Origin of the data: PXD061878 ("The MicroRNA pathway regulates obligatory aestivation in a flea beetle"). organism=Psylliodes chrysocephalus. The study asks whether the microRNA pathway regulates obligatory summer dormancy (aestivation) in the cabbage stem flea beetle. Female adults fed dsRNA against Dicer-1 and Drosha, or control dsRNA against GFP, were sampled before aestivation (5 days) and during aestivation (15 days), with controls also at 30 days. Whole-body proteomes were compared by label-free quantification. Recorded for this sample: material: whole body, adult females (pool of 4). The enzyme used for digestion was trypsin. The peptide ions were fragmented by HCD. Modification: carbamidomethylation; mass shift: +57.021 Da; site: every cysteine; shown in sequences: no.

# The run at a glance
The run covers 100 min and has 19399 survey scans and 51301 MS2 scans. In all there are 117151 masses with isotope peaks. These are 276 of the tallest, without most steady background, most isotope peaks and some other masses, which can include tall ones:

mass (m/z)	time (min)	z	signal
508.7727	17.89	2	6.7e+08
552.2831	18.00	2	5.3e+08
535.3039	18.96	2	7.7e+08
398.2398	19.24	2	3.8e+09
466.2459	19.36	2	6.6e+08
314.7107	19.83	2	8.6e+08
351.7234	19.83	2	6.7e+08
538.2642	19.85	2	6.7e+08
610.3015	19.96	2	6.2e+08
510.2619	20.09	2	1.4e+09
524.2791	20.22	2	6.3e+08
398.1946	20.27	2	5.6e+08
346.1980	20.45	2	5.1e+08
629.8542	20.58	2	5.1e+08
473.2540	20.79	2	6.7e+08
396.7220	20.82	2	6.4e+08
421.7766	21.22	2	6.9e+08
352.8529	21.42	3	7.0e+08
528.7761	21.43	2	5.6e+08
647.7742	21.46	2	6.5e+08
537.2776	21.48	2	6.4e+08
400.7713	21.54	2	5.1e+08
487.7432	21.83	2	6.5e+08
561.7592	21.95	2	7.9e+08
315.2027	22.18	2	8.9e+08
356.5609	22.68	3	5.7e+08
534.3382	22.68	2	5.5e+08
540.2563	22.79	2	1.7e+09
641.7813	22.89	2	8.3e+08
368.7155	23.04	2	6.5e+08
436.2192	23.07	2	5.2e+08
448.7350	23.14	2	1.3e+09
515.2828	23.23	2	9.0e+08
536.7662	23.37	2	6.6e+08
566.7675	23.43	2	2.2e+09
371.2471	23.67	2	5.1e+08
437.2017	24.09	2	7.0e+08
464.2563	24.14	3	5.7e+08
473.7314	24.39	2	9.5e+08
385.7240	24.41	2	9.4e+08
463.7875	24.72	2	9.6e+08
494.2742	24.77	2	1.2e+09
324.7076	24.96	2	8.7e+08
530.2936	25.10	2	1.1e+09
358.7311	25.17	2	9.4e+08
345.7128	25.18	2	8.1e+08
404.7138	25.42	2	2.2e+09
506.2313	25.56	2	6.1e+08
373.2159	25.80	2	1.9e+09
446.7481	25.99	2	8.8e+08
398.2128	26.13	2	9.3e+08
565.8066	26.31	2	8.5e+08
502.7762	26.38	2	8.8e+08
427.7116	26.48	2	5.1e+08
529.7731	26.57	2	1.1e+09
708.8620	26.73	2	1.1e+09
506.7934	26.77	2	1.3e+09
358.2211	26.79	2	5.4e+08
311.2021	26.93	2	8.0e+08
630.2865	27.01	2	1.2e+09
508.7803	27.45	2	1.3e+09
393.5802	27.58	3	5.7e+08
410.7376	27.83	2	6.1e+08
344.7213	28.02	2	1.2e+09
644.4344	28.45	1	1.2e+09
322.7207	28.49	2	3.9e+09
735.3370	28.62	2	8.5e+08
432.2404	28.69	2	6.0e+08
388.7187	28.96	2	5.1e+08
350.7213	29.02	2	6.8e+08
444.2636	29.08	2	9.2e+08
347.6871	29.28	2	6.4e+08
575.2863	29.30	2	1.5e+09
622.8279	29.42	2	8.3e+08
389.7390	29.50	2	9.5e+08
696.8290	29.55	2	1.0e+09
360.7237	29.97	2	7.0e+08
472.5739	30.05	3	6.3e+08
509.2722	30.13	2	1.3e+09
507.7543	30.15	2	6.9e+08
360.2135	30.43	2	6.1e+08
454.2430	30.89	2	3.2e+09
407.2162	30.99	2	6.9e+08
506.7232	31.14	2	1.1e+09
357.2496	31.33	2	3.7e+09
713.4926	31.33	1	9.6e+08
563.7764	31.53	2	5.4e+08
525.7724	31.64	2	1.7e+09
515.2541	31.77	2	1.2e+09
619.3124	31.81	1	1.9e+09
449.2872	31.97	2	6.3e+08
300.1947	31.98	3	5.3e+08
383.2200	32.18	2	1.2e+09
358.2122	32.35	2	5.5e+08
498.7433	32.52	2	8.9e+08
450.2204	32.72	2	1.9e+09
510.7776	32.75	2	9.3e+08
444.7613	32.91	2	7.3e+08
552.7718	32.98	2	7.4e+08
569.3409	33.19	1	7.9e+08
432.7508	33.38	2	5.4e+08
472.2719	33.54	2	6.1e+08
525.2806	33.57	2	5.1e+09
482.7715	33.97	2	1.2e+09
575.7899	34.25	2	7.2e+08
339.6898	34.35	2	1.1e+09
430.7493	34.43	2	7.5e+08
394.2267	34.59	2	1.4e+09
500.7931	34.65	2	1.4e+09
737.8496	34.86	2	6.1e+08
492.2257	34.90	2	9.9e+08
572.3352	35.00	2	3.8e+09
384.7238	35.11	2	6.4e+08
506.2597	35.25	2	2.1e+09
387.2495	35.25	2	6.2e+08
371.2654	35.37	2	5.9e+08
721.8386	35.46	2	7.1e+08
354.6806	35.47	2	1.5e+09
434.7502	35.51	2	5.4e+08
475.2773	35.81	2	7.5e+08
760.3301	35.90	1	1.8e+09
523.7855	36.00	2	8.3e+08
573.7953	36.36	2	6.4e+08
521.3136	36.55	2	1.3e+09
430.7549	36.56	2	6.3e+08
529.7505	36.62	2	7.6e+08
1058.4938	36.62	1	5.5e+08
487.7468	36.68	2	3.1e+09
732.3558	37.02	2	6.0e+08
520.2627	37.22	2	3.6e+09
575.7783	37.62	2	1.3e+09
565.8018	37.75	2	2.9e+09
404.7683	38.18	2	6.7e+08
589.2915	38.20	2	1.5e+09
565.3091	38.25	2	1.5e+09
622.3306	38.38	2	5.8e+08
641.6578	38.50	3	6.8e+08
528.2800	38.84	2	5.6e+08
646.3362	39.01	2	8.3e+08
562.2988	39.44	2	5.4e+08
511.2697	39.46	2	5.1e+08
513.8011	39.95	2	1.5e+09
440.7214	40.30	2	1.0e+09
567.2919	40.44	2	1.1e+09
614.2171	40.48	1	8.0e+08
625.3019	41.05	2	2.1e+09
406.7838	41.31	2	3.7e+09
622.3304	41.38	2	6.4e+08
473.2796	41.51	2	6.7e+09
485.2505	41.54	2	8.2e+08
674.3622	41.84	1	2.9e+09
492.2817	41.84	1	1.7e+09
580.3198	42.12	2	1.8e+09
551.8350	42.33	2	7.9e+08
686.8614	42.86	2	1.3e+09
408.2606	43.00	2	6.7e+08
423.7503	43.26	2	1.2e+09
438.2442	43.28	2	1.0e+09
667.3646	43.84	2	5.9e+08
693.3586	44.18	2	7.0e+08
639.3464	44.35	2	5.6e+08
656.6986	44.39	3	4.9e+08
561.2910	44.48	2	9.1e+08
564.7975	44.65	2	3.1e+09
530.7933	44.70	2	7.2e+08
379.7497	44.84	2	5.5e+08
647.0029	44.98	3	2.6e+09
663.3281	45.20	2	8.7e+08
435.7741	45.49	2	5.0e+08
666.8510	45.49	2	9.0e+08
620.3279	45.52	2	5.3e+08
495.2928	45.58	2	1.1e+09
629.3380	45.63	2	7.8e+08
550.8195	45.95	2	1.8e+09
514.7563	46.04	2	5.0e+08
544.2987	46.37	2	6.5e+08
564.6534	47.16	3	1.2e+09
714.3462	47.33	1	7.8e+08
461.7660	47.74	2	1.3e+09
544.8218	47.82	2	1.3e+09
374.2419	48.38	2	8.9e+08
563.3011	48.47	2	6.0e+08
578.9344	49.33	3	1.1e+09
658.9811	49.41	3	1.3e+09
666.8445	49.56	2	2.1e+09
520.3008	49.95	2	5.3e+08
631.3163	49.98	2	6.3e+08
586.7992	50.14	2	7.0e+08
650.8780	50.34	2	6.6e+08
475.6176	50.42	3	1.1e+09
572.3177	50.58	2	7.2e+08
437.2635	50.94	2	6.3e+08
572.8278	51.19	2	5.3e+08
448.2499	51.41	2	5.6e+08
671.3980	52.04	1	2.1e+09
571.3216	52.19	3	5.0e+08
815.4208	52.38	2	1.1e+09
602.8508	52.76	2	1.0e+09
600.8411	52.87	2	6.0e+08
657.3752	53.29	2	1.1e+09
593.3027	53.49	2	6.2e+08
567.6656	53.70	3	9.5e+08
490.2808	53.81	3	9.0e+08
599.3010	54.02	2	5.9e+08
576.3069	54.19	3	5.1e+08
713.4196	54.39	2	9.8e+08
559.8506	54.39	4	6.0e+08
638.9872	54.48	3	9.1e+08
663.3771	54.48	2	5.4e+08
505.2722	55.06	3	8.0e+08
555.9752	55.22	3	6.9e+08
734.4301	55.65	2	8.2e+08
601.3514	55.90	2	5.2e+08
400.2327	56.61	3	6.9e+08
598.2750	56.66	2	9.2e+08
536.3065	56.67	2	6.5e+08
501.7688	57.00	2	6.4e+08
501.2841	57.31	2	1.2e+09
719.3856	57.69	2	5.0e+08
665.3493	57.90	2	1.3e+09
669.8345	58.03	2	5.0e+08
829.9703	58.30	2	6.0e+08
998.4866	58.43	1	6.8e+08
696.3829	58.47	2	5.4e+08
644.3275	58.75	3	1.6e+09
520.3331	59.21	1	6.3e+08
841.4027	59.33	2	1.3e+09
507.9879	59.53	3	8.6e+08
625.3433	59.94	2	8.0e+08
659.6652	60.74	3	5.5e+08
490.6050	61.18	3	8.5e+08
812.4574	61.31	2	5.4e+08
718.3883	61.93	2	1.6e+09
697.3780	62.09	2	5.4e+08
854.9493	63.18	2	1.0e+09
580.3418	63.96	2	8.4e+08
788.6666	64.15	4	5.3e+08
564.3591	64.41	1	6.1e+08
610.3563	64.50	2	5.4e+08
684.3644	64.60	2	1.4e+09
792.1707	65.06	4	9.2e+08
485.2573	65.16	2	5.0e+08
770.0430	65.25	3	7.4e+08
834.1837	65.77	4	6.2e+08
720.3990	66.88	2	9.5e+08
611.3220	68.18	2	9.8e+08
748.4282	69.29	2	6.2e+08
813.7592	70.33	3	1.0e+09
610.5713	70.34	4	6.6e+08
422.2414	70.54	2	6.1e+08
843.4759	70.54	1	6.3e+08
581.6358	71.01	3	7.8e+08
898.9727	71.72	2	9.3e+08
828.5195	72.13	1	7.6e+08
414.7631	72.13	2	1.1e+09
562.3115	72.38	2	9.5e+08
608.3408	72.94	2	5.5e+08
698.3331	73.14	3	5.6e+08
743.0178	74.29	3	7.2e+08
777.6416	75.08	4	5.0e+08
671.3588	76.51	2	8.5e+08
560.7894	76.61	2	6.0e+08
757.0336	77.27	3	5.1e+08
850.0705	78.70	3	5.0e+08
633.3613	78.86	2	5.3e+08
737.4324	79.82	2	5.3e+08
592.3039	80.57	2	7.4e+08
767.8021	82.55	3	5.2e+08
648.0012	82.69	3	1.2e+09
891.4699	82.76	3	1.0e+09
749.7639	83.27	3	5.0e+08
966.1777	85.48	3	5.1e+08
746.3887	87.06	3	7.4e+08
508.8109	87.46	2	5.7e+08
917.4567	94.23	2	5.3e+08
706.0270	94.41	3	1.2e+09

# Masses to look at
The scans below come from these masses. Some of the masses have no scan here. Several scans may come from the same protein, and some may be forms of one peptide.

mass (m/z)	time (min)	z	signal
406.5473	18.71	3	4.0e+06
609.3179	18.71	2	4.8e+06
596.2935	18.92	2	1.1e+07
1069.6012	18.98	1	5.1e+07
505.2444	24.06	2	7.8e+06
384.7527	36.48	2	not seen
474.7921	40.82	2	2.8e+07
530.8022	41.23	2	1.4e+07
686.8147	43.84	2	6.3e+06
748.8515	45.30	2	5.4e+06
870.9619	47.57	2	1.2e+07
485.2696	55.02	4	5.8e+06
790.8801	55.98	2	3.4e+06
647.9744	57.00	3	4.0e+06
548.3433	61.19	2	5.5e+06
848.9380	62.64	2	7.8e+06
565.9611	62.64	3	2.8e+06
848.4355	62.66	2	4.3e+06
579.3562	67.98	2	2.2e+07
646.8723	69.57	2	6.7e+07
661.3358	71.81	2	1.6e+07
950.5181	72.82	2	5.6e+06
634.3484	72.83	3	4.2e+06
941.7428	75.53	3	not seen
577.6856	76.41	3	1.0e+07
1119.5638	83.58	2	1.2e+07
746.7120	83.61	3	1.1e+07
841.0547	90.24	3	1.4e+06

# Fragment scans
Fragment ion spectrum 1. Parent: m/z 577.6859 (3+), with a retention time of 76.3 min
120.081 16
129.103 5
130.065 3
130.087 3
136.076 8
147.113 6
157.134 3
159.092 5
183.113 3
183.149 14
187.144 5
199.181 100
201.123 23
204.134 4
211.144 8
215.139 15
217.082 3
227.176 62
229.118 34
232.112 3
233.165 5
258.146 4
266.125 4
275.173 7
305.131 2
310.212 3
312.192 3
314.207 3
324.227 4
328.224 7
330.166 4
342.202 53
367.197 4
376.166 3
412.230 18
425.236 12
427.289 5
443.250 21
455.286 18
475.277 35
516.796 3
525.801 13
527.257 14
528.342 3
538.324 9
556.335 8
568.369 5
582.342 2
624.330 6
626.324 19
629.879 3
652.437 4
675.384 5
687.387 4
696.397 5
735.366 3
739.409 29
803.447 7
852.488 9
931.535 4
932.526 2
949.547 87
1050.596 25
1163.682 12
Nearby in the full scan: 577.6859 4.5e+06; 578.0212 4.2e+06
Leading candidate: ILIDILTPIIVDHQK
Confidence: high
Labelled peaks: 129.103 (y1-H2O); 130.087 (y1-NH3); 147.113 (y1); 183.149 (PI-CO internal); 187.144 (LT-CO internal); 199.181 (a2); 201.123 (ID-CO internal); 211.144 (PI internal); 215.139 (LT internal); 227.176 (b2); 229.118 (ID internal); 258.146 (y2-NH3); 266.125 (HQ internal); 275.173 (y2); 310.212 (ILT-H2O internal); 312.192 (LTP internal); 324.227 (PII internal); 328.224 (ILT internal); 342.202 (LID internal); 412.230 (y3); 427.289 (a4); 443.250 (DILT internal); 455.286 (b4); 475.277 (y8 2+); 516.796 (y9-H2O 2+); 525.801 (y9 2+); 527.257 (y4); 538.324 (PIIVD internal); 568.369 (b5); 582.342 (y10 2+); 626.324 (y5); 629.879 (y11-H2O 2+); 675.384 (PIIVDH internal); 687.387 (y12-H2O 2+); 696.397 (y12 2+); 739.409 (y6); 852.488 (y7); 931.535 (y8-H2O); 932.526 (y8-NH3); 949.547 (y8); 1050.596 (y9); 1163.682 (y10)

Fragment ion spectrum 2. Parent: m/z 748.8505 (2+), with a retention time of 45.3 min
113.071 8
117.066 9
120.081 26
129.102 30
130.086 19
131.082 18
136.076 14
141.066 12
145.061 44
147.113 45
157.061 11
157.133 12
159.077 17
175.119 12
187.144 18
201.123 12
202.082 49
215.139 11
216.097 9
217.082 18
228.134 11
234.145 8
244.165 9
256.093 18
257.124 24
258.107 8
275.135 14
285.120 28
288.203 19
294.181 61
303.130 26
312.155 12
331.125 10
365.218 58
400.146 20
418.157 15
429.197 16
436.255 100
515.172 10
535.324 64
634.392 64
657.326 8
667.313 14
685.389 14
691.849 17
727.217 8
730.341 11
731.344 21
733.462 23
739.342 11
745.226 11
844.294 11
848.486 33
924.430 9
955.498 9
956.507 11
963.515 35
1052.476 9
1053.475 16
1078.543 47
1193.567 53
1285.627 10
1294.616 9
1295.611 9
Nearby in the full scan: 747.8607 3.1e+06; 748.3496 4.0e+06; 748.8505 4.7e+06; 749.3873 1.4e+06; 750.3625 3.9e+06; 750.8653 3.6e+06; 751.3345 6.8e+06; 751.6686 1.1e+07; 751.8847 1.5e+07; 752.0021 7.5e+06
Leading candidate: unknown

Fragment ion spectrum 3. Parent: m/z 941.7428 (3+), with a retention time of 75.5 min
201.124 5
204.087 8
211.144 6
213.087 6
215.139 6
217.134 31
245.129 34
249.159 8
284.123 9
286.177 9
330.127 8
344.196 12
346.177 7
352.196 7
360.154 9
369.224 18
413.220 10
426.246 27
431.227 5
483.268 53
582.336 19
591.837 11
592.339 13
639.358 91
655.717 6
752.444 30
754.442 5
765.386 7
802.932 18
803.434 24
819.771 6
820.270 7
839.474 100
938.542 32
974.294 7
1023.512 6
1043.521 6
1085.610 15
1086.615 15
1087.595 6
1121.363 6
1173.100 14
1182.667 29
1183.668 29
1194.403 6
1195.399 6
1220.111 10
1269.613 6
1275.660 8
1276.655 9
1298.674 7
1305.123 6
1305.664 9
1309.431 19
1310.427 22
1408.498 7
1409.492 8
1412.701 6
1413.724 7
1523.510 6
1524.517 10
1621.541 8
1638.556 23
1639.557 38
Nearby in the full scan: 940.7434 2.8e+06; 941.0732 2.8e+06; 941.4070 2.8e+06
Leading candidate: GMFGGMHDDDMDVDDPFVSLGVGGPPR at M+3
Confidence: high
Labelled peaks: 201.124 (SL internal); 213.087 (DP internal); 217.134 (PF-CO internal); 245.129 (PF internal); 330.127 (DVD internal); 344.196 (PFV internal); 352.196 (y3-NH3); 360.154 (DPF internal); 369.224 (y3); 426.246 (y4); 431.227 (PFVS internal); 483.268 (y5); 582.336 (y6); 591.837 (y12 2+); 592.339 (y12 2+ 13C); 639.358 (y7); 752.444 (y8); 839.474 (y9); 938.542 (y10); 1085.610 (y11); 1086.615 (y11 13C); 1182.667 (y12); 1183.668 (y12 13C); 1194.403 (b11); 1195.399 (b11 13C); 1309.431 (b12); 1310.427 (b12 13C); 1408.498 (b13); 1409.492 (b13 13C); 1638.556 (b15); 1639.557 (b15 13C)

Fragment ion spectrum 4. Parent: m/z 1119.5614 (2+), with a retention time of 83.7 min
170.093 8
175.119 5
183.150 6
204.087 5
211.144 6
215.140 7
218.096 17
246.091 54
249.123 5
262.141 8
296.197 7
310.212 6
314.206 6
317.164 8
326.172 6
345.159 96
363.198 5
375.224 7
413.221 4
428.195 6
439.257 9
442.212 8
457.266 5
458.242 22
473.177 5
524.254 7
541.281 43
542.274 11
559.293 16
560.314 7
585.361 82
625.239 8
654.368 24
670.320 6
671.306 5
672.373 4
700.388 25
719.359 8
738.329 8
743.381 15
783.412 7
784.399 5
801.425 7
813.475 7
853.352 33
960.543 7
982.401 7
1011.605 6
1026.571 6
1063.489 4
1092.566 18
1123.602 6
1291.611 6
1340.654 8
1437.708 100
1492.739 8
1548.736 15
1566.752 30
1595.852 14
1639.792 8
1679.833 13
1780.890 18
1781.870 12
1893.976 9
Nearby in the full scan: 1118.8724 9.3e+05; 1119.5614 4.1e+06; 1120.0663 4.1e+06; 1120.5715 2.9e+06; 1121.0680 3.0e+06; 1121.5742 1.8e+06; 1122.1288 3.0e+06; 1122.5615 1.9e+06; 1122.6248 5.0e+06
Leading candidate: NMVLTIEPGCYFIDPLLDK
Confidence: high
Labelled peaks: 183.150 (PL-CO internal); 211.144 (PL internal); 215.140 (LT internal); 218.096 (a2); 246.091 (b2); 262.141 (y2); 296.197 (VLT-H2O internal); 314.206 (VLT internal); 317.164 (a3); 326.172 (IDP internal); 345.159 (b3); 375.224 (y3); 439.257 (IDPL internal); 457.266 (LTIE internal); 458.242 (b4); 541.281 (b5-H2O); 559.293 (b5); 585.361 (y5); 654.368 (b6-H2O); 672.373 (b6); 700.388 (y6); 719.359 (y12 2+); 738.329 (PGCYFI internal); 783.412 (b7-H2O); 784.399 (b7-NH3); 801.425 (b7); 813.475 (y7); 960.543 (y8); 1123.602 (y9); 1340.654 (y11); 1437.708 (y12); 1548.736 (y13-H2O); 1566.752 (y13); 1679.833 (y14); 1780.890 (y15); 1893.976 (y16)

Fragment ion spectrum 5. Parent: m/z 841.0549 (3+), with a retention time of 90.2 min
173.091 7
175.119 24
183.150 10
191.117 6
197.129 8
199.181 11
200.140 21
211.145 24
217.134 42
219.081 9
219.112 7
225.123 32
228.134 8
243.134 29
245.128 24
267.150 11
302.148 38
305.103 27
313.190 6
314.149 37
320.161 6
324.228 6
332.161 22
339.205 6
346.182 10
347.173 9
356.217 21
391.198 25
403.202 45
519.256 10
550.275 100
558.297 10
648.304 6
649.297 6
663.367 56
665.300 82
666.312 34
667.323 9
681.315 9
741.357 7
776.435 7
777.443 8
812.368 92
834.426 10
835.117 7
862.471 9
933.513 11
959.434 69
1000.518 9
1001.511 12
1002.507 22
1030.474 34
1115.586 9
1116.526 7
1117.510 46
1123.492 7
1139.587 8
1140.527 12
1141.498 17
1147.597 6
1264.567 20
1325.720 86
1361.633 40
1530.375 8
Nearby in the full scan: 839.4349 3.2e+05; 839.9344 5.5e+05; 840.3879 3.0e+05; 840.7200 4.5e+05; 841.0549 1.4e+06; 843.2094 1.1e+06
Leading candidate: ATFAQFFGNSSPFSAFFDFGGNR at M+2
Confidence: high
Labelled peaks: 173.091 (b2); 175.119 (y1); 191.117 (FA-CO internal); 217.134 (PF-CO internal); 219.112 (FA internal); 245.128 (PF internal); 302.148 (b3-H2O); 314.149 (SPF-H2O internal); 320.161 (b3); 332.161 (SPF internal); 346.182 (y3); 347.173 (FAQ internal); 391.198 (b4); 403.202 (y4); 519.256 (b5); 550.275 (y5); 648.304 (b6-H2O); 649.297 (b6-NH3); 665.300 (y6); 666.312 (b6); 681.315 (y12 2+); 812.368 (y7); 959.434 (y8); 1030.474 (y9); 1117.510 (y10); 1140.527 (b11-H2O); 1141.498 (b11-NH3); 1264.567 (y11); 1361.633 (y12)

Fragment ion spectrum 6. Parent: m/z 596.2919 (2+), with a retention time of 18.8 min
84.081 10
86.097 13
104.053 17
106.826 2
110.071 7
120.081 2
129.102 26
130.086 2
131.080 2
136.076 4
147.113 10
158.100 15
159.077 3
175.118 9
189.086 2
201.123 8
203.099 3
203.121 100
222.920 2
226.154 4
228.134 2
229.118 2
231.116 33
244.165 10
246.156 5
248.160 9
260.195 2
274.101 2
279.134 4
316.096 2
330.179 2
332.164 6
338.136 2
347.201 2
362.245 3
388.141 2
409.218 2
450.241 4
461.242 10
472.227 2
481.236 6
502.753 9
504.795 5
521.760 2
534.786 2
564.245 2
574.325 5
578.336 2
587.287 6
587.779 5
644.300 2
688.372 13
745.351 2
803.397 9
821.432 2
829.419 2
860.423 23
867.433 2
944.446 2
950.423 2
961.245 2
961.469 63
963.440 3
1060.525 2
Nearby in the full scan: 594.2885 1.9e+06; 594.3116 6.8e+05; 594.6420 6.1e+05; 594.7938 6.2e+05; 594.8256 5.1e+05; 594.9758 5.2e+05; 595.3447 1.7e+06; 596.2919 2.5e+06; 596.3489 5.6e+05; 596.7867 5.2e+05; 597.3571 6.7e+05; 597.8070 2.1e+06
Leading candidate: no reliable match

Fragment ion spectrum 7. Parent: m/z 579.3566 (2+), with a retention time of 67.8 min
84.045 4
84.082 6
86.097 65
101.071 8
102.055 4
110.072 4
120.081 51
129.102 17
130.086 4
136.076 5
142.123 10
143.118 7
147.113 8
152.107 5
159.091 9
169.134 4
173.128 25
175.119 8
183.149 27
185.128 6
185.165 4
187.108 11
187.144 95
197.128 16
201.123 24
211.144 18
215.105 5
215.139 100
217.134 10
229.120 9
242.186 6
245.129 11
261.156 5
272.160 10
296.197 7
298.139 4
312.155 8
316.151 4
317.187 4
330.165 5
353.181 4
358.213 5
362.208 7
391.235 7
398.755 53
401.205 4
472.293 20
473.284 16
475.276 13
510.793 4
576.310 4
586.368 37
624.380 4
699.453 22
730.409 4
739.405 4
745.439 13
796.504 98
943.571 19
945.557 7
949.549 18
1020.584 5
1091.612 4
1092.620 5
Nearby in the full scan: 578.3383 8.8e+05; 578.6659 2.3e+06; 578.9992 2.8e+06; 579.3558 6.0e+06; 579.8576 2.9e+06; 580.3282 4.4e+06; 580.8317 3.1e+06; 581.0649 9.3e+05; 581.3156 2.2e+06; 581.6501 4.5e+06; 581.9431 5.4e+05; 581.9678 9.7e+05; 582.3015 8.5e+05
Leading candidate: TLFPIIANLR
Confidence: high
Labelled peaks: 86.097 (immonium L/I); 120.081 (immonium F); 175.119 (y1); 183.149 (PI-CO internal); 185.128 (IA internal); 187.144 (a2); 197.128 (b2-H2O); 211.144 (PI internal); 215.139 (b2); 217.134 (FP-CO internal); 245.129 (FP internal); 358.213 (LFP internal); 362.208 (b3); 398.755 (y7 2+); 472.293 (y8 2+); 473.284 (y4); 586.368 (y5); 699.453 (y6); 796.504 (y7); 943.571 (y8)

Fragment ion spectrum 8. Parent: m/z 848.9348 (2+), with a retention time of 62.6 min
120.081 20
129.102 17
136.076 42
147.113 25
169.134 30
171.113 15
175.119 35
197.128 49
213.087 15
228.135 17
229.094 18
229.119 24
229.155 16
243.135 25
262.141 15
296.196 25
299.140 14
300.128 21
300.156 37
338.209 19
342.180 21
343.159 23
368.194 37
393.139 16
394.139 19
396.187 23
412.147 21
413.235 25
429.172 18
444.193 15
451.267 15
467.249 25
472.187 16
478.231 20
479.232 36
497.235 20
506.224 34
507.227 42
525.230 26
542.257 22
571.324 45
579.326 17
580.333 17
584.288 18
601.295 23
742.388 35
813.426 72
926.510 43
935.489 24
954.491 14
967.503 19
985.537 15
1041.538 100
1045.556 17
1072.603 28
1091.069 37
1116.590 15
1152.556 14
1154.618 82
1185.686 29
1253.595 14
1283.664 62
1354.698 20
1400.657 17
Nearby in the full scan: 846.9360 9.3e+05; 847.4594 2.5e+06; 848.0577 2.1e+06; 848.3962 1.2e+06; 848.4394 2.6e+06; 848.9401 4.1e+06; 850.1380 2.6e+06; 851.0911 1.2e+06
Leading candidate: IGGNAEIDIAYQYLR at M+1
Confidence: fairly high
Labelled peaks: 136.076 (immonium Y); 171.113 (b2); 175.119 (y1); 228.135 (b3); 229.094 (GGN internal); 300.128 (GGNA internal); 300.156 (DIA internal); 342.180 (b4); 396.187 (b5-NH3); 451.267 (y3); 525.230 (b6-NH3); 542.257 (b6); 579.326 (y4); 580.333 (y4 13C); 742.388 (y5); 813.426 (y6); 926.510 (y7); 954.491 (b10); 1041.538 (y8); 1154.618 (y9); 1283.664 (y10); 1354.698 (y11)

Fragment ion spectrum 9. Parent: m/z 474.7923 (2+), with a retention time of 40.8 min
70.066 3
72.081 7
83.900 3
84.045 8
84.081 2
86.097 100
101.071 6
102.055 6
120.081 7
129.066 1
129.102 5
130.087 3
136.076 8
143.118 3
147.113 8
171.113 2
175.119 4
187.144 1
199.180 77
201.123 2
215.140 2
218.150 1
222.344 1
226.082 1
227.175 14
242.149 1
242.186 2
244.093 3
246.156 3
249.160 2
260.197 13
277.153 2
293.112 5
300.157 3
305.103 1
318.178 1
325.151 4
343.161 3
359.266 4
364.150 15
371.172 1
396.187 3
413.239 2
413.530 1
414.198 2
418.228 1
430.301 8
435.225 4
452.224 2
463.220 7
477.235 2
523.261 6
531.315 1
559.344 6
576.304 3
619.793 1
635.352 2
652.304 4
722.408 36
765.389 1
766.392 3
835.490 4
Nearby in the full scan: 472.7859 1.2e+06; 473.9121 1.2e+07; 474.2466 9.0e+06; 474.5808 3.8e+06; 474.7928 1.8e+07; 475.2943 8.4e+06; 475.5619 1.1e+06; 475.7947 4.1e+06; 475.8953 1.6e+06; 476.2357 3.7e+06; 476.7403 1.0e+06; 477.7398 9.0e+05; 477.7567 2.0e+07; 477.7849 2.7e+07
Leading candidate: LIYEAVLK
Confidence: high
Labelled peaks: 72.081 (immonium V); 84.045 (immonium E-H2O); 84.081 (immonium K-NH3); 86.097 (immonium L/I); 102.055 (immonium E); 129.102 (y1-H2O); 130.087 (y1-NH3); 136.076 (immonium Y); 143.118 (AV-CO internal); 147.113 (y1); 171.113 (AV internal); 199.180 (a2); 227.175 (b2); 242.186 (y2-H2O); 249.160 (IY-CO internal); 260.197 (y2); 277.153 (IY internal); 293.112 (YE internal); 300.157 (EAV internal); 359.266 (y3); 364.150 (YEA internal); 413.239 (EAVL internal); 430.301 (y4); 463.220 (YEAV internal); 477.235 (IYEA internal); 559.344 (y5); 722.408 (y6); 835.490 (y7)
Another precursor seems to contribute: ENVALQLEANYR [z=3] - 175.119 (y1); 244.093 (b2); 343.161 (b3); 414.198 (b4); 452.224 (y3); 523.261 (y4); 652.304 (y5); 765.389 (y6)

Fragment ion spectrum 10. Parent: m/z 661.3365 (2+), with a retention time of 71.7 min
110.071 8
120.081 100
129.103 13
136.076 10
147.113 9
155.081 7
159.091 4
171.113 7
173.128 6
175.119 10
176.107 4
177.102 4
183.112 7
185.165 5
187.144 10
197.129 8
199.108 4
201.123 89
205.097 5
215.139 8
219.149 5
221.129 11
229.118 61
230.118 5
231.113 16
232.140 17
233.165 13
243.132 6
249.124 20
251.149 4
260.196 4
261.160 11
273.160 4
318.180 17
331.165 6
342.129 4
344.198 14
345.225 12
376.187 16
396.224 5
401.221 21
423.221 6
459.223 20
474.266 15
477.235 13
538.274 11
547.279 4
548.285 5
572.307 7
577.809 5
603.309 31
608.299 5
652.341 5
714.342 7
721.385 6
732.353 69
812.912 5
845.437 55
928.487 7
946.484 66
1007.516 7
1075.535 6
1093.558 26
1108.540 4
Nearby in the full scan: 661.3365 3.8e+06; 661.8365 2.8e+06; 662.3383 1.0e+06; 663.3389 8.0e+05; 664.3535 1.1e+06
Leading candidate: DLFTLEEEIGR
Confidence: high
Labelled peaks: 120.081 (immonium F); 171.113 (IG internal); 175.119 (y1); 187.144 (TL-CO internal); 197.129 (TL-H2O internal); 201.123 (a2); 215.139 (TL internal); 221.129 (FT-CO internal); 229.118 (b2); 231.113 (FT-H2O internal); 232.140 (y2); 233.165 (LF-CO internal); 243.132 (LE internal); 249.124 (FT internal); 261.160 (LF internal); 345.225 (y3); 376.187 (b3); 423.221 (y7 2+); 459.223 (b4-H2O); 474.266 (y4); 477.235 (b4); 538.274 (y9-H2O 2+); 547.279 (y9 2+); 572.307 (b5-H2O); 603.309 (y5); 714.342 (y6-H2O); 732.353 (y6); 845.437 (y7); 946.484 (y8); 1075.535 (y9-H2O); 1093.558 (y9)

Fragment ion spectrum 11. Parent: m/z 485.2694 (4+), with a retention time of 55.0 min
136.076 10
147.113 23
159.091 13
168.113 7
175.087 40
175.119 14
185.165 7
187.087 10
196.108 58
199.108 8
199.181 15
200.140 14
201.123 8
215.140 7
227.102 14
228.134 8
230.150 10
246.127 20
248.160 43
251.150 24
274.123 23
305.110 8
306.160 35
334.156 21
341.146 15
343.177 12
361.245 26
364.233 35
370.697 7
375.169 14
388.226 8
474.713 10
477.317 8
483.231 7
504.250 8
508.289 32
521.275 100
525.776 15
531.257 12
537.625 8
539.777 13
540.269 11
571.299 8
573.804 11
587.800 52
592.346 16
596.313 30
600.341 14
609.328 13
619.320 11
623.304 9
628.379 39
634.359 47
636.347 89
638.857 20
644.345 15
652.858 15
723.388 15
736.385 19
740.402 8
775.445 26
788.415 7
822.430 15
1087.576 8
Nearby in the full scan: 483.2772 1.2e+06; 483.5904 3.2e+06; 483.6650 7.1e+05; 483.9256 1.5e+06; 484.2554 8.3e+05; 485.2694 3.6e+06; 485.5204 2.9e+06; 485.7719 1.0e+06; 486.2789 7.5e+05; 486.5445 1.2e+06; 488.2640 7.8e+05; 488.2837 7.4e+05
Leading candidate: ILHLDMKPENILCLTK
Confidence: high
Labelled peaks: 147.113 (y1); 199.181 (a2); 230.150 (y2-H2O); 248.160 (y2); 341.146 (PEN internal); 361.245 (y3); 364.233 (b3); 375.169 (DMK internal); 477.317 (b4); 504.250 (y4-NH3); 521.275 (y4); 571.299 (y14 3+); 587.800 (b10-NH3 2+); 592.346 (b5); 596.313 (b10 2+); 634.359 (y5); 644.345 (b11-NH3 2+); 652.858 (b11 2+); 723.388 (b6); 1087.576 (y9)

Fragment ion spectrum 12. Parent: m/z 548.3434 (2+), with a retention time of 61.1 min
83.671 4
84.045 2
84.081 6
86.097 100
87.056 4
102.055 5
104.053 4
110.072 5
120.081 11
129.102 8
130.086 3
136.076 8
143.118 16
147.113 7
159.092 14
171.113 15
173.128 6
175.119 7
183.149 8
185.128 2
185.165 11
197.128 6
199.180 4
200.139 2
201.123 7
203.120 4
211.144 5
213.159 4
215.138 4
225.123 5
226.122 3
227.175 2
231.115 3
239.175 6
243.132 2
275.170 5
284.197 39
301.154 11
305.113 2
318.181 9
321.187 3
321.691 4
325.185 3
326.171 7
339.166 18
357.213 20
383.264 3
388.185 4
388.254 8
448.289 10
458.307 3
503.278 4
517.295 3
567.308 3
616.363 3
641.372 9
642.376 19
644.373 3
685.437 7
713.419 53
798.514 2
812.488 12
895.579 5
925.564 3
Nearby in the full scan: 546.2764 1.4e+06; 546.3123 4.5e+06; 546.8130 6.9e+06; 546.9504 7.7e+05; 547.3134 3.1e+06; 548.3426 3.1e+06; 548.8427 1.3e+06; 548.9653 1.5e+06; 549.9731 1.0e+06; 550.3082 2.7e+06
Leading candidate: GLIVPLDLGAK
Confidence: high
Labelled peaks: 84.081 (immonium K-NH3); 86.097 (immonium L/I); 129.102 (y1-H2O); 130.086 (y1-NH3); 143.118 (a2); 147.113 (y1); 171.113 (b2); 183.149 (PL-CO internal); 185.165 (IV-CO internal); 197.128 (VP internal); 199.180 (LI-CO internal); 200.139 (y2-H2O); 201.123 (y2-NH3); 211.144 (PL internal); 213.159 (IV internal); 227.175 (LI internal); 275.170 (y3); 284.197 (b3); 326.171 (PLD internal); 357.213 (y7 2+); 383.264 (b4); 388.254 (y4); 503.278 (y5); 616.363 (y6); 713.419 (y7); 812.488 (y8); 925.564 (y9)

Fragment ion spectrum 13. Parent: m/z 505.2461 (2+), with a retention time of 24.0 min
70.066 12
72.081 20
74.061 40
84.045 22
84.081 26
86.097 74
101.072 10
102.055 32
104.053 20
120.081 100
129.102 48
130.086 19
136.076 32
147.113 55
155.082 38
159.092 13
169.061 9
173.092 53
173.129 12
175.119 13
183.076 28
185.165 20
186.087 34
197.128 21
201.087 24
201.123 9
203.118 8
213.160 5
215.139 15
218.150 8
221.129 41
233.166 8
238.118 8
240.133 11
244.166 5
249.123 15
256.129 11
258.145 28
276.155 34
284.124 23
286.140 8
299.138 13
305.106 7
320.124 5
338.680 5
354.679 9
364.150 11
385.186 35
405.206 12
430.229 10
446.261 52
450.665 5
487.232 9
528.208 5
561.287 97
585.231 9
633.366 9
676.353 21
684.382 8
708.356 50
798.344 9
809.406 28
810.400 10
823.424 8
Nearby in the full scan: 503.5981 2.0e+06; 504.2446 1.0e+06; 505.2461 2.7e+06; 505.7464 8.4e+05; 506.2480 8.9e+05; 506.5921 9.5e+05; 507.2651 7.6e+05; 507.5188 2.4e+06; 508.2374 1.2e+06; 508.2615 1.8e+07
Leading candidate: EATFDGIEK
Confidence: high
Labelled peaks: 74.061 (immonium T); 84.045 (immonium E-H2O); 84.081 (immonium K-NH3); 86.097 (immonium L/I); 102.055 (a1); 120.081 (immonium F); 129.102 (y1-H2O); 130.086 (y1-NH3); 147.113 (y1); 173.092 (a2); 183.076 (b2-H2O); 201.087 (b2); 221.129 (TF-CO internal); 249.123 (TF internal); 258.145 (y2-H2O); 276.155 (y2); 284.124 (b3-H2O); 286.140 (DGI internal); 320.124 (FDG internal); 354.679 (y6 2+); 364.150 (TFD internal); 405.206 (y7 2+); 446.261 (y4); 561.287 (y5); 708.356 (y6); 809.406 (y7)

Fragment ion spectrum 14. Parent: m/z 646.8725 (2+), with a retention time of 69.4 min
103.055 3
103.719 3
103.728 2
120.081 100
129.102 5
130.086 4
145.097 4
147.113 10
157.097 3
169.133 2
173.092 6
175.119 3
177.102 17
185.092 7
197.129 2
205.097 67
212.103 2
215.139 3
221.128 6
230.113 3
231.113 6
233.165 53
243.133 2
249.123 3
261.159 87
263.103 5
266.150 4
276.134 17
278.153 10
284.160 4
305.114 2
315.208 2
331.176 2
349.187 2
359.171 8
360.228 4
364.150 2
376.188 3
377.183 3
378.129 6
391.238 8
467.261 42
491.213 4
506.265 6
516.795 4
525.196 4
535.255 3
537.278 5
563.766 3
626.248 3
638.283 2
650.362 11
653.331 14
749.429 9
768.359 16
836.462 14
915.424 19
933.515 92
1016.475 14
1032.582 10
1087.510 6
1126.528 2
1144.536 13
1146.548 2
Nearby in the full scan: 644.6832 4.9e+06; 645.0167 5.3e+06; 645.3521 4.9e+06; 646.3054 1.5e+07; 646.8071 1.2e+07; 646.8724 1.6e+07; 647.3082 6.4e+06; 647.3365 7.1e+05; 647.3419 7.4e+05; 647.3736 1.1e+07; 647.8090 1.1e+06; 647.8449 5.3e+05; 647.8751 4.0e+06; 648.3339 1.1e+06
Leading candidate: FLVPSVLNTFR
Confidence: high
Labelled peaks: 120.081 (immonium F); 157.097 (PS-CO internal); 169.133 (VP-CO internal); 175.119 (y1); 185.092 (PS internal); 197.129 (VP internal); 221.128 (TF-CO internal); 231.113 (TF-H2O internal); 233.165 (a2); 249.123 (TF internal); 261.159 (b2); 266.150 (VPS-H2O internal); 284.160 (VPS internal); 360.228 (b3); 467.261 (y8 2+); 516.795 (y9 2+); 537.278 (y4); 650.362 (y5); 749.429 (y6); 836.462 (y7); 933.515 (y8); 1032.582 (y9)
Another precursor seems to contribute: FGATFDFDLMK [z=2] - 147.113 (y1); 205.097 (b2); 276.134 (b3); 278.153 (y2); 377.183 (b4); 391.238 (y3); 506.265 (y4); 653.331 (y5); 768.359 (y6); 915.424 (y7); 1016.475 (y8); 1087.510 (y9); 1144.536 (y10)

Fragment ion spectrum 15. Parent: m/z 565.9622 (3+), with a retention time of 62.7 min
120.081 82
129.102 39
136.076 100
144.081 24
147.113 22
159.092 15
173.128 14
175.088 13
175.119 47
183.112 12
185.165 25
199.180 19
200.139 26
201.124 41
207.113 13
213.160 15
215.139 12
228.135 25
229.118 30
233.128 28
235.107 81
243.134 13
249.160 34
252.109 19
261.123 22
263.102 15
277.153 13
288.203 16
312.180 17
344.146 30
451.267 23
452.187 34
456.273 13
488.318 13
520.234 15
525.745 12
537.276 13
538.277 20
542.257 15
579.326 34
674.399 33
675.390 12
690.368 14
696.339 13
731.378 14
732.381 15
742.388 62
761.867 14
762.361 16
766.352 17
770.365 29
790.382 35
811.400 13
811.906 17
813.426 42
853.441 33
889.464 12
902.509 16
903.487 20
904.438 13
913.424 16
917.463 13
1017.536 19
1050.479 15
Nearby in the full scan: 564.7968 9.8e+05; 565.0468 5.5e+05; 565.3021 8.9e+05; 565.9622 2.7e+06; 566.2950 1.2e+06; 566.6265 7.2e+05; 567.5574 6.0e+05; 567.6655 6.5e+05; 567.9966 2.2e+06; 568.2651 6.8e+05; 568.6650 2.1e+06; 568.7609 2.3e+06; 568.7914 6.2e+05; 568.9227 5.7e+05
Leading candidate: IGGNAEIDIAYQYLR
Confidence: high
Labelled peaks: 136.076 (immonium Y); 175.119 (y1); 200.139 (a3); 228.135 (b3); 288.203 (y2); 451.267 (y3); 542.257 (b6); 579.326 (y4); 742.388 (y5); 770.365 (b8); 813.426 (y6)

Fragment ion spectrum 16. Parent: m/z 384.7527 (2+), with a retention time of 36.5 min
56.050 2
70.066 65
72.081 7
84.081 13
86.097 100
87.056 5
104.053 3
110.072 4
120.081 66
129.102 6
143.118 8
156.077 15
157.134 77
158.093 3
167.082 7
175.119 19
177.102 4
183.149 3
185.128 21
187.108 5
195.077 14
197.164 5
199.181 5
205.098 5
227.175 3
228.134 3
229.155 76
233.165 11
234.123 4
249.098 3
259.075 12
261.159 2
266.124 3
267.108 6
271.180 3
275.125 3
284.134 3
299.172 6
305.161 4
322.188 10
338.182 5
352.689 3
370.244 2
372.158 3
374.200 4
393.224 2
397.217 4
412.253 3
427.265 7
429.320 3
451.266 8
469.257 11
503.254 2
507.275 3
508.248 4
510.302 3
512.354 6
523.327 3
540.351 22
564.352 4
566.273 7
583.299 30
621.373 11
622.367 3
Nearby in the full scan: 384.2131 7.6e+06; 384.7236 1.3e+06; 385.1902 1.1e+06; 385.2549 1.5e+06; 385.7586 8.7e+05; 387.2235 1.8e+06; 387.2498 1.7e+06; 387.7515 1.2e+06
Leading candidate: no peptide assigned

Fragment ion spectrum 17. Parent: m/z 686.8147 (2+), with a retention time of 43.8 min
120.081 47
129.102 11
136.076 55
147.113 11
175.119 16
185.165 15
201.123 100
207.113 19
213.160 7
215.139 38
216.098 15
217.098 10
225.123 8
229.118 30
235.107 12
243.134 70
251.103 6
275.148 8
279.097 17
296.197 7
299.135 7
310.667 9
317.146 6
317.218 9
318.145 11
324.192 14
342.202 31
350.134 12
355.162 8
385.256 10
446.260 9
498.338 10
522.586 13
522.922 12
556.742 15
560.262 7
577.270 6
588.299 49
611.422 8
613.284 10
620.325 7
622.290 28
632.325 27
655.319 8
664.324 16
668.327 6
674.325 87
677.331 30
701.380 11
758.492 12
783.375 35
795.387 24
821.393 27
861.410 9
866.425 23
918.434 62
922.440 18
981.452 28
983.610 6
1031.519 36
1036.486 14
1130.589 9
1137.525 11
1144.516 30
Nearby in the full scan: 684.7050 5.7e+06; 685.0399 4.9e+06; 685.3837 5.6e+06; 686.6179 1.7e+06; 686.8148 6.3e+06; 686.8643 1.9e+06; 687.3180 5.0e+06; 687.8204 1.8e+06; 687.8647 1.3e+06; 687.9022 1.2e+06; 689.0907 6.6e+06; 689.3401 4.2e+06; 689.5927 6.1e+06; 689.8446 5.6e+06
Leading candidate: DIYDAYGEEGLK
Confidence: high
Labelled peaks: 129.102 (y1-H2O); 136.076 (immonium Y); 147.113 (y1); 201.123 (a2); 229.118 (b2); 317.218 (y3); 350.134 (YDA internal); 446.260 (y4); 632.325 (y6); 795.387 (y7); 866.425 (y8); 981.452 (y9); 1144.516 (y10)
Another precursor seems to contribute: FSTNTFPSWER [z=2] - 175.119 (y1); 235.107 (b2); 577.270 (y4); 674.325 (y5); 821.393 (y6); 922.440 (y7); 1036.486 (y8); 1137.525 (y9)

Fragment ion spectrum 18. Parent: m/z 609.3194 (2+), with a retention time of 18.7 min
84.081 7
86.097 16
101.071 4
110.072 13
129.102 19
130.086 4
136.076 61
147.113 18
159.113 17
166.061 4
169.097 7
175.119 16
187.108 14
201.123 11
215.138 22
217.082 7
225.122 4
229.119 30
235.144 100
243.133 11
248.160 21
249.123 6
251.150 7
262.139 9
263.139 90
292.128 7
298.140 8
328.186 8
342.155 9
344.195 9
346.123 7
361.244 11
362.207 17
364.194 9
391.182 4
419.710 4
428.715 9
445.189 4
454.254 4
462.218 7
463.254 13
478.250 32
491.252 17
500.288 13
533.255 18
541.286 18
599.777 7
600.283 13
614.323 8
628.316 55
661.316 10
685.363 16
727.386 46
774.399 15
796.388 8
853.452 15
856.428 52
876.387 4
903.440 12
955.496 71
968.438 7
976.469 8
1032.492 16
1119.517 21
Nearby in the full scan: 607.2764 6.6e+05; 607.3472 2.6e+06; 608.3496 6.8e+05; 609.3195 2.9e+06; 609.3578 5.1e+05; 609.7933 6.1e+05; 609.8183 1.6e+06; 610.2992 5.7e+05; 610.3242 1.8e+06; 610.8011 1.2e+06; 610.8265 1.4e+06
Leading candidate: YVVEVSSAAHR
Confidence: high
Labelled peaks: 110.072 (immonium H); 136.076 (immonium Y); 175.119 (y1); 201.123 (VE-CO internal); 229.119 (VE internal); 235.144 (a2); 262.139 (y5-H2O 2+); 263.139 (b2); 328.186 (VVE internal); 344.195 (b3-H2O); 362.207 (b3); 364.194 (y7 2+); 419.710 (y8-H2O 2+); 428.715 (y8 2+); 454.254 (y4); 463.254 (a4); 478.250 (y9 2+); 491.252 (b4); 541.286 (y5); 628.316 (y6); 727.386 (y7); 856.428 (y8); 955.496 (y9)
Another precursor seems to contribute: VSEELQAAEDK [z=2] - 147.113 (y1); 187.108 (b2); 391.182 (y3); 462.218 (y4); 533.255 (y5); 661.316 (y6); 774.399 (y7); 903.440 (y8); 1119.517 (y10)

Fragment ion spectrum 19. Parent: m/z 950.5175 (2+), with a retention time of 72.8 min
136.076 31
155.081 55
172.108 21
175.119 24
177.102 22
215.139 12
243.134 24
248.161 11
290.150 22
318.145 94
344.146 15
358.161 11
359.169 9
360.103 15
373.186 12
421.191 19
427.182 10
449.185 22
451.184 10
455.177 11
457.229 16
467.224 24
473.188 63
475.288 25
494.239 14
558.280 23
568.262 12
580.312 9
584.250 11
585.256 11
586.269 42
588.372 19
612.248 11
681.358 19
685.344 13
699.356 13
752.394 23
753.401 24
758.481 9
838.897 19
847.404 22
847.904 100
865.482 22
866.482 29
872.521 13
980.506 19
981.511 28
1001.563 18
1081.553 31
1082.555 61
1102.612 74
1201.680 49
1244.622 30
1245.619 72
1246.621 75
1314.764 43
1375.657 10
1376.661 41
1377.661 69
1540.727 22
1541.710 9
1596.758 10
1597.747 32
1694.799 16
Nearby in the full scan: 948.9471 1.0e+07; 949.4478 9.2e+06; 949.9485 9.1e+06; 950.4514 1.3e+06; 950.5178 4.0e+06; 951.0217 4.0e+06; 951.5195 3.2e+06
Leading candidate: IEDDILVTENGIINLTK
Confidence: high
Labelled peaks: 215.139 (a2); 243.134 (b2); 248.161 (y2); 344.146 (DDI internal); 358.161 (b3); 360.103 (EDD internal); 455.177 (b4-H2O); 457.229 (DDIL internal); 473.188 (b4); 475.288 (y4); 558.280 (a5); 568.262 (b5-H2O); 586.269 (b5); 588.372 (y5); 699.356 (b6); 758.481 (y7); 872.521 (y8); 1001.563 (y9); 1102.612 (y10); 1201.680 (y11); 1314.764 (y12)

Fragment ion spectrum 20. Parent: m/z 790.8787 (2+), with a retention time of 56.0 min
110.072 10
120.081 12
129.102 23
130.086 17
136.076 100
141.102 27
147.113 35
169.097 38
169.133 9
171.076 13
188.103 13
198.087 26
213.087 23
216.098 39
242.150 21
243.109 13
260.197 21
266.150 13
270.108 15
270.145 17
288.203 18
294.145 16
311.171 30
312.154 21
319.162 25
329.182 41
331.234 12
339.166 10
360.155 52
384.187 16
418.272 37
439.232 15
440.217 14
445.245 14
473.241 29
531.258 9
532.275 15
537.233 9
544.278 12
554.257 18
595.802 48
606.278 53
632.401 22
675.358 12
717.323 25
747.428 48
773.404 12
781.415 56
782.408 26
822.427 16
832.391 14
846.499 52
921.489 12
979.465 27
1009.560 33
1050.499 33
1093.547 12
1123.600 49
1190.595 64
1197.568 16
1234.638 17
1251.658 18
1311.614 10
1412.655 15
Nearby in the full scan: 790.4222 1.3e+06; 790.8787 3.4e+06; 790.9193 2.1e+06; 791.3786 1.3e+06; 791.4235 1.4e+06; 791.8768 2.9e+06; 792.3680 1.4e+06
Leading candidate: PATNFAFNWNVGDK
Confidence: high
Labelled peaks: 120.081 (immonium F); 129.102 (y1-H2O); 130.086 (y1-NH3); 141.102 (a2); 147.113 (y1); 169.097 (b2); 242.150 (a3); 270.145 (b3); 319.162 (y3); 384.187 (b4); 531.258 (b5); 532.275 (y5); 832.391 (y7); 979.465 (y8); 1050.499 (y9); 1197.568 (y10); 1311.614 (y11); 1412.655 (y12)

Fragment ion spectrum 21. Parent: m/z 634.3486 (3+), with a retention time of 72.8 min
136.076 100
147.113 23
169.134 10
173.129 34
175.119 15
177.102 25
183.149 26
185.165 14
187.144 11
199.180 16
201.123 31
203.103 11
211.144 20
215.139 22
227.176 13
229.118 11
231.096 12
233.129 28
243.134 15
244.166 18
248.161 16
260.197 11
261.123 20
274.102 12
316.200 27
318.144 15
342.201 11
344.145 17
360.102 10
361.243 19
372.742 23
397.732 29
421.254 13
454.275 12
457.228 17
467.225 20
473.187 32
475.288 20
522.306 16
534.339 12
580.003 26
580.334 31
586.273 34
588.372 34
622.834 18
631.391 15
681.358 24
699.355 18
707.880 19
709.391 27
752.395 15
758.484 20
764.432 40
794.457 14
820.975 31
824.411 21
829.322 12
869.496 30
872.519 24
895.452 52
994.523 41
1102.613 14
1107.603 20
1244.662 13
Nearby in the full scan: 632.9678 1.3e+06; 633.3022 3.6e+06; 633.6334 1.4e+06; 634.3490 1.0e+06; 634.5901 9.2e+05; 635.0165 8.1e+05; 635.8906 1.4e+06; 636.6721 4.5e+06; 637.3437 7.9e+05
Leading candidate: IEDDILVTENGIINLTK at M+1
Confidence: high
Labelled peaks: 147.113 (y1); 215.139 (a2); 243.134 (b2); 248.161 (y2); 342.201 (DIL internal); 344.145 (DDI internal); 360.102 (EDD internal); 361.243 (y3); 457.228 (DDIL internal); 473.187 (b4); 475.288 (y4); 586.273 (b5); 588.372 (y5); 699.355 (b6); 758.484 (y7); 872.519 (y8); 1102.613 (y10)

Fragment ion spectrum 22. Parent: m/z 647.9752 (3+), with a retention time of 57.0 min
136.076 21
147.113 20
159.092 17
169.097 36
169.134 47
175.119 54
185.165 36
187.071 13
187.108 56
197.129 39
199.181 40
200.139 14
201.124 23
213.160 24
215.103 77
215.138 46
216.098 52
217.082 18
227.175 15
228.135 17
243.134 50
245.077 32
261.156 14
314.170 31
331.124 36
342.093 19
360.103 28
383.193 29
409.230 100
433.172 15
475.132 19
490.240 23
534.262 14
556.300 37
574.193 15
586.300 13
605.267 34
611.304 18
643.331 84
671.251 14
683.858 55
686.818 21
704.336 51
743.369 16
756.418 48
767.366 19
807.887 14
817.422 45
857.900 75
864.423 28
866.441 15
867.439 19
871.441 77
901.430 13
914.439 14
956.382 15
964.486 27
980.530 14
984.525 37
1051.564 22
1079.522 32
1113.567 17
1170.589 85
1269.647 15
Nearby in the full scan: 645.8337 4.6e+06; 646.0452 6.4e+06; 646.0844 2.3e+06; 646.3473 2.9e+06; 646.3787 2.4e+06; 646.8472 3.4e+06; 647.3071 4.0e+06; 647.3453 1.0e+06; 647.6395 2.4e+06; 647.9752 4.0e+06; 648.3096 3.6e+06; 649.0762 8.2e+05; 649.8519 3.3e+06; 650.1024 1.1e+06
Leading candidate: VDEDDPVGEIDLSFPHR at M+2
Confidence: high
Labelled peaks: 175.119 (y1); 187.108 (a2); 215.103 (b2); 342.093 (DED-H2O internal); 360.103 (DED internal); 383.193 (PVGE internal); 409.230 (y3); 475.132 (DEDD internal); 556.300 (y4); 574.193 (b5); 611.304 (PVGEID internal); 643.331 (y5); 671.251 (b6); 683.858 (y12 2+); 756.418 (y6); 871.441 (y7); 956.382 (b9); 984.525 (y8); 1113.567 (y9); 1170.589 (y10); 1269.647 (y11)

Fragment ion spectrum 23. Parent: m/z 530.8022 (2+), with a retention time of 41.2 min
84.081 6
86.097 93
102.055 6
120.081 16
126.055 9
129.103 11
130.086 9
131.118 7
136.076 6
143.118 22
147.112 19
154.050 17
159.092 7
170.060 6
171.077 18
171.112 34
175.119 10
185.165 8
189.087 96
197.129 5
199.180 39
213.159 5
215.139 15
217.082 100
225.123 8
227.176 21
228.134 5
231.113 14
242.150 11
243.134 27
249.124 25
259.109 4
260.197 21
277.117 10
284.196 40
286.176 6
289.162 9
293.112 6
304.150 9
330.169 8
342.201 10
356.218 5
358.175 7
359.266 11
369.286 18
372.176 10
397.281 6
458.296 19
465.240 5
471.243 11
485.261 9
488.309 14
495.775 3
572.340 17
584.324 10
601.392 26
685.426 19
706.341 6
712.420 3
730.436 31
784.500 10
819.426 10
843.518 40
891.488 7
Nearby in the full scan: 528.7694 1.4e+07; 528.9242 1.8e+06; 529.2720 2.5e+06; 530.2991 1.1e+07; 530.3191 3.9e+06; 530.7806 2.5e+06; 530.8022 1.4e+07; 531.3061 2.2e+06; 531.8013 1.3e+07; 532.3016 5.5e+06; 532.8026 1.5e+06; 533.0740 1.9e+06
Leading candidate: SELEIEVIK at M+1
Confidence: high
Labelled peaks: 84.081 (immonium K-NH3); 86.097 (immonium L/I); 102.055 (immonium E); 129.103 (y1-H2O); 130.086 (y1-NH3); 147.112 (y1); 185.165 (VI-CO internal); 189.087 (a2); 213.159 (VI internal); 215.139 (EL-CO internal); 217.082 (b2); 225.123 (EL-H2O internal); 243.134 (EL internal); 260.197 (y2); 330.169 (b3); 342.201 (IEV internal); 356.218 (LEI internal); 359.266 (y3); 372.176 (ELE internal); 471.243 (EIEV internal); 485.261 (ELEI internal); 488.309 (y4); 601.392 (y5); 712.420 (y6-H2O); 730.436 (y6); 843.518 (y7)

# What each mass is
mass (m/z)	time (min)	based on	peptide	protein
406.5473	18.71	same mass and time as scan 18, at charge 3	YVVEVSSAAHR	Xaa-Pro dipeptidase (A0A9P0CH63)
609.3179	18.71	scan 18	YVVEVSSAAHR	Xaa-Pro dipeptidase (A0A9P0CH63)
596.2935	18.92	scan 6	not assigned	-
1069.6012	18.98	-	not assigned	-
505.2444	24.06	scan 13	EATFDGIEK	Xaa-Pro dipeptidase (A0A9P0CH63)
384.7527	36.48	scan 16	not assigned	-
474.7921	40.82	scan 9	LIYEAVLK	Xaa-Pro dipeptidase (A0A9P0CH63)
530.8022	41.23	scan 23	SELEIEVIK at M+1	Xaa-Pro dipeptidase (A0A9P0CH63)
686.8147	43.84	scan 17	DIYDAYGEEGLK	J domain-containing protein (A0A9P0CR77)
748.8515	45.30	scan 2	not assigned	-
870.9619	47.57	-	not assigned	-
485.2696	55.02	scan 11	ILHLDMKPENILCLTK	Protein kinase domain-containing protein (A0A9P0G3C9)
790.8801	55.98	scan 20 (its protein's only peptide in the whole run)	PATNFAFNWNVGDK	E3 SUMO-protein ligase RanBP2 (A0A9P0CIV8) (rests on one peptide)
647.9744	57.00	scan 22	VDEDDPVGEIDLSFPHR at M+2	Protein kinase domain-containing protein (A0A9P0G3C9)
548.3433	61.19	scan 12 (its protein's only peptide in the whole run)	GLIVPLDLGAK	D-2-hydroxyglutarate dehydrogenase, mitochondrial (A0A9P0GDL9) (rests on one peptide)
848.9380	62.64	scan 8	IGGNAEIDIAYQYLR at M+1	Tryptophan--tRNA ligase, cytoplasmic (A0A9P0CM28)
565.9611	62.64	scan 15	IGGNAEIDIAYQYLR	Tryptophan--tRNA ligase, cytoplasmic (A0A9P0CM28)
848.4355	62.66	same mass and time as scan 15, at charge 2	IGGNAEIDIAYQYLR	Tryptophan--tRNA ligase, cytoplasmic (A0A9P0CM28)
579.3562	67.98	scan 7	TLFPIIANLR	Xaa-Pro dipeptidase (A0A9P0CH63)
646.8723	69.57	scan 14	FLVPSVLNTFR	Xaa-Pro dipeptidase (A0A9P0CH63)
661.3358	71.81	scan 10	DLFTLEEEIGR	Protein kinase domain-containing protein (A0A9P0G3C9)
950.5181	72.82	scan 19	IEDDILVTENGIINLTK	Xaa-Pro dipeptidase (A0A9P0CH63)
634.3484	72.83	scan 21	IEDDILVTENGIINLTK at M+1	Xaa-Pro dipeptidase (A0A9P0CH63)
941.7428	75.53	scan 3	GMFGGMHDDDMDVDDPFVSLGVGGPPR at M+3	J domain-containing protein (A0A9P0CR77)
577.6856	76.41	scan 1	ILIDILTPIIVDHQK	Tryptophan--tRNA ligase, cytoplasmic (A0A9P0CM28)
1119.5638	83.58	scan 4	NMVLTIEPGCYFIDPLLDK	Xaa-Pro dipeptidase (A0A9P0CH63)
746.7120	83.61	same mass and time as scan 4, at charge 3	NMVLTIEPGCYFIDPLLDK	Xaa-Pro dipeptidase (A0A9P0CH63)
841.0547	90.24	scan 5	ATFAQFFGNSSPFSAFFDFGGNR at M+2	J domain-containing protein (A0A9P0CR77)

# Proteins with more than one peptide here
- Scans 1, 8 and 15: 2 peptides of Tryptophan--tRNA ligase, cytoplasmic (PSYICH_LOCUS2402, A0A9P0CM28). These scans cover residues 328-342 and 371-385 of its 407 residues.
- Scans 3, 5 and 17: 3 peptides of J domain-containing protein (PSYICH_LOCUS4410, A0A9P0CR77). These scans cover residues 62-73 and 99-148 of its 354 residues.
- Scans 4, 7, 9, 13, 14, 18, 19, 21 and 23: 8 peptides of Xaa-Pro dipeptidase (PSYICH_LOCUS4536, A0A9P0CH63). These scans cover residues 160-168, 175-184, 188-207, 304-311, 407-425, 435-445 and 452-468 of its 490 residues.
- Scans 10, 11 and 22: 3 peptides of Protein kinase domain-containing protein (PSYICH_LOCUS1659, A0A9P0G3C9). These scans cover residues 4-20, 32-42 and 151-166 of its 596 residues.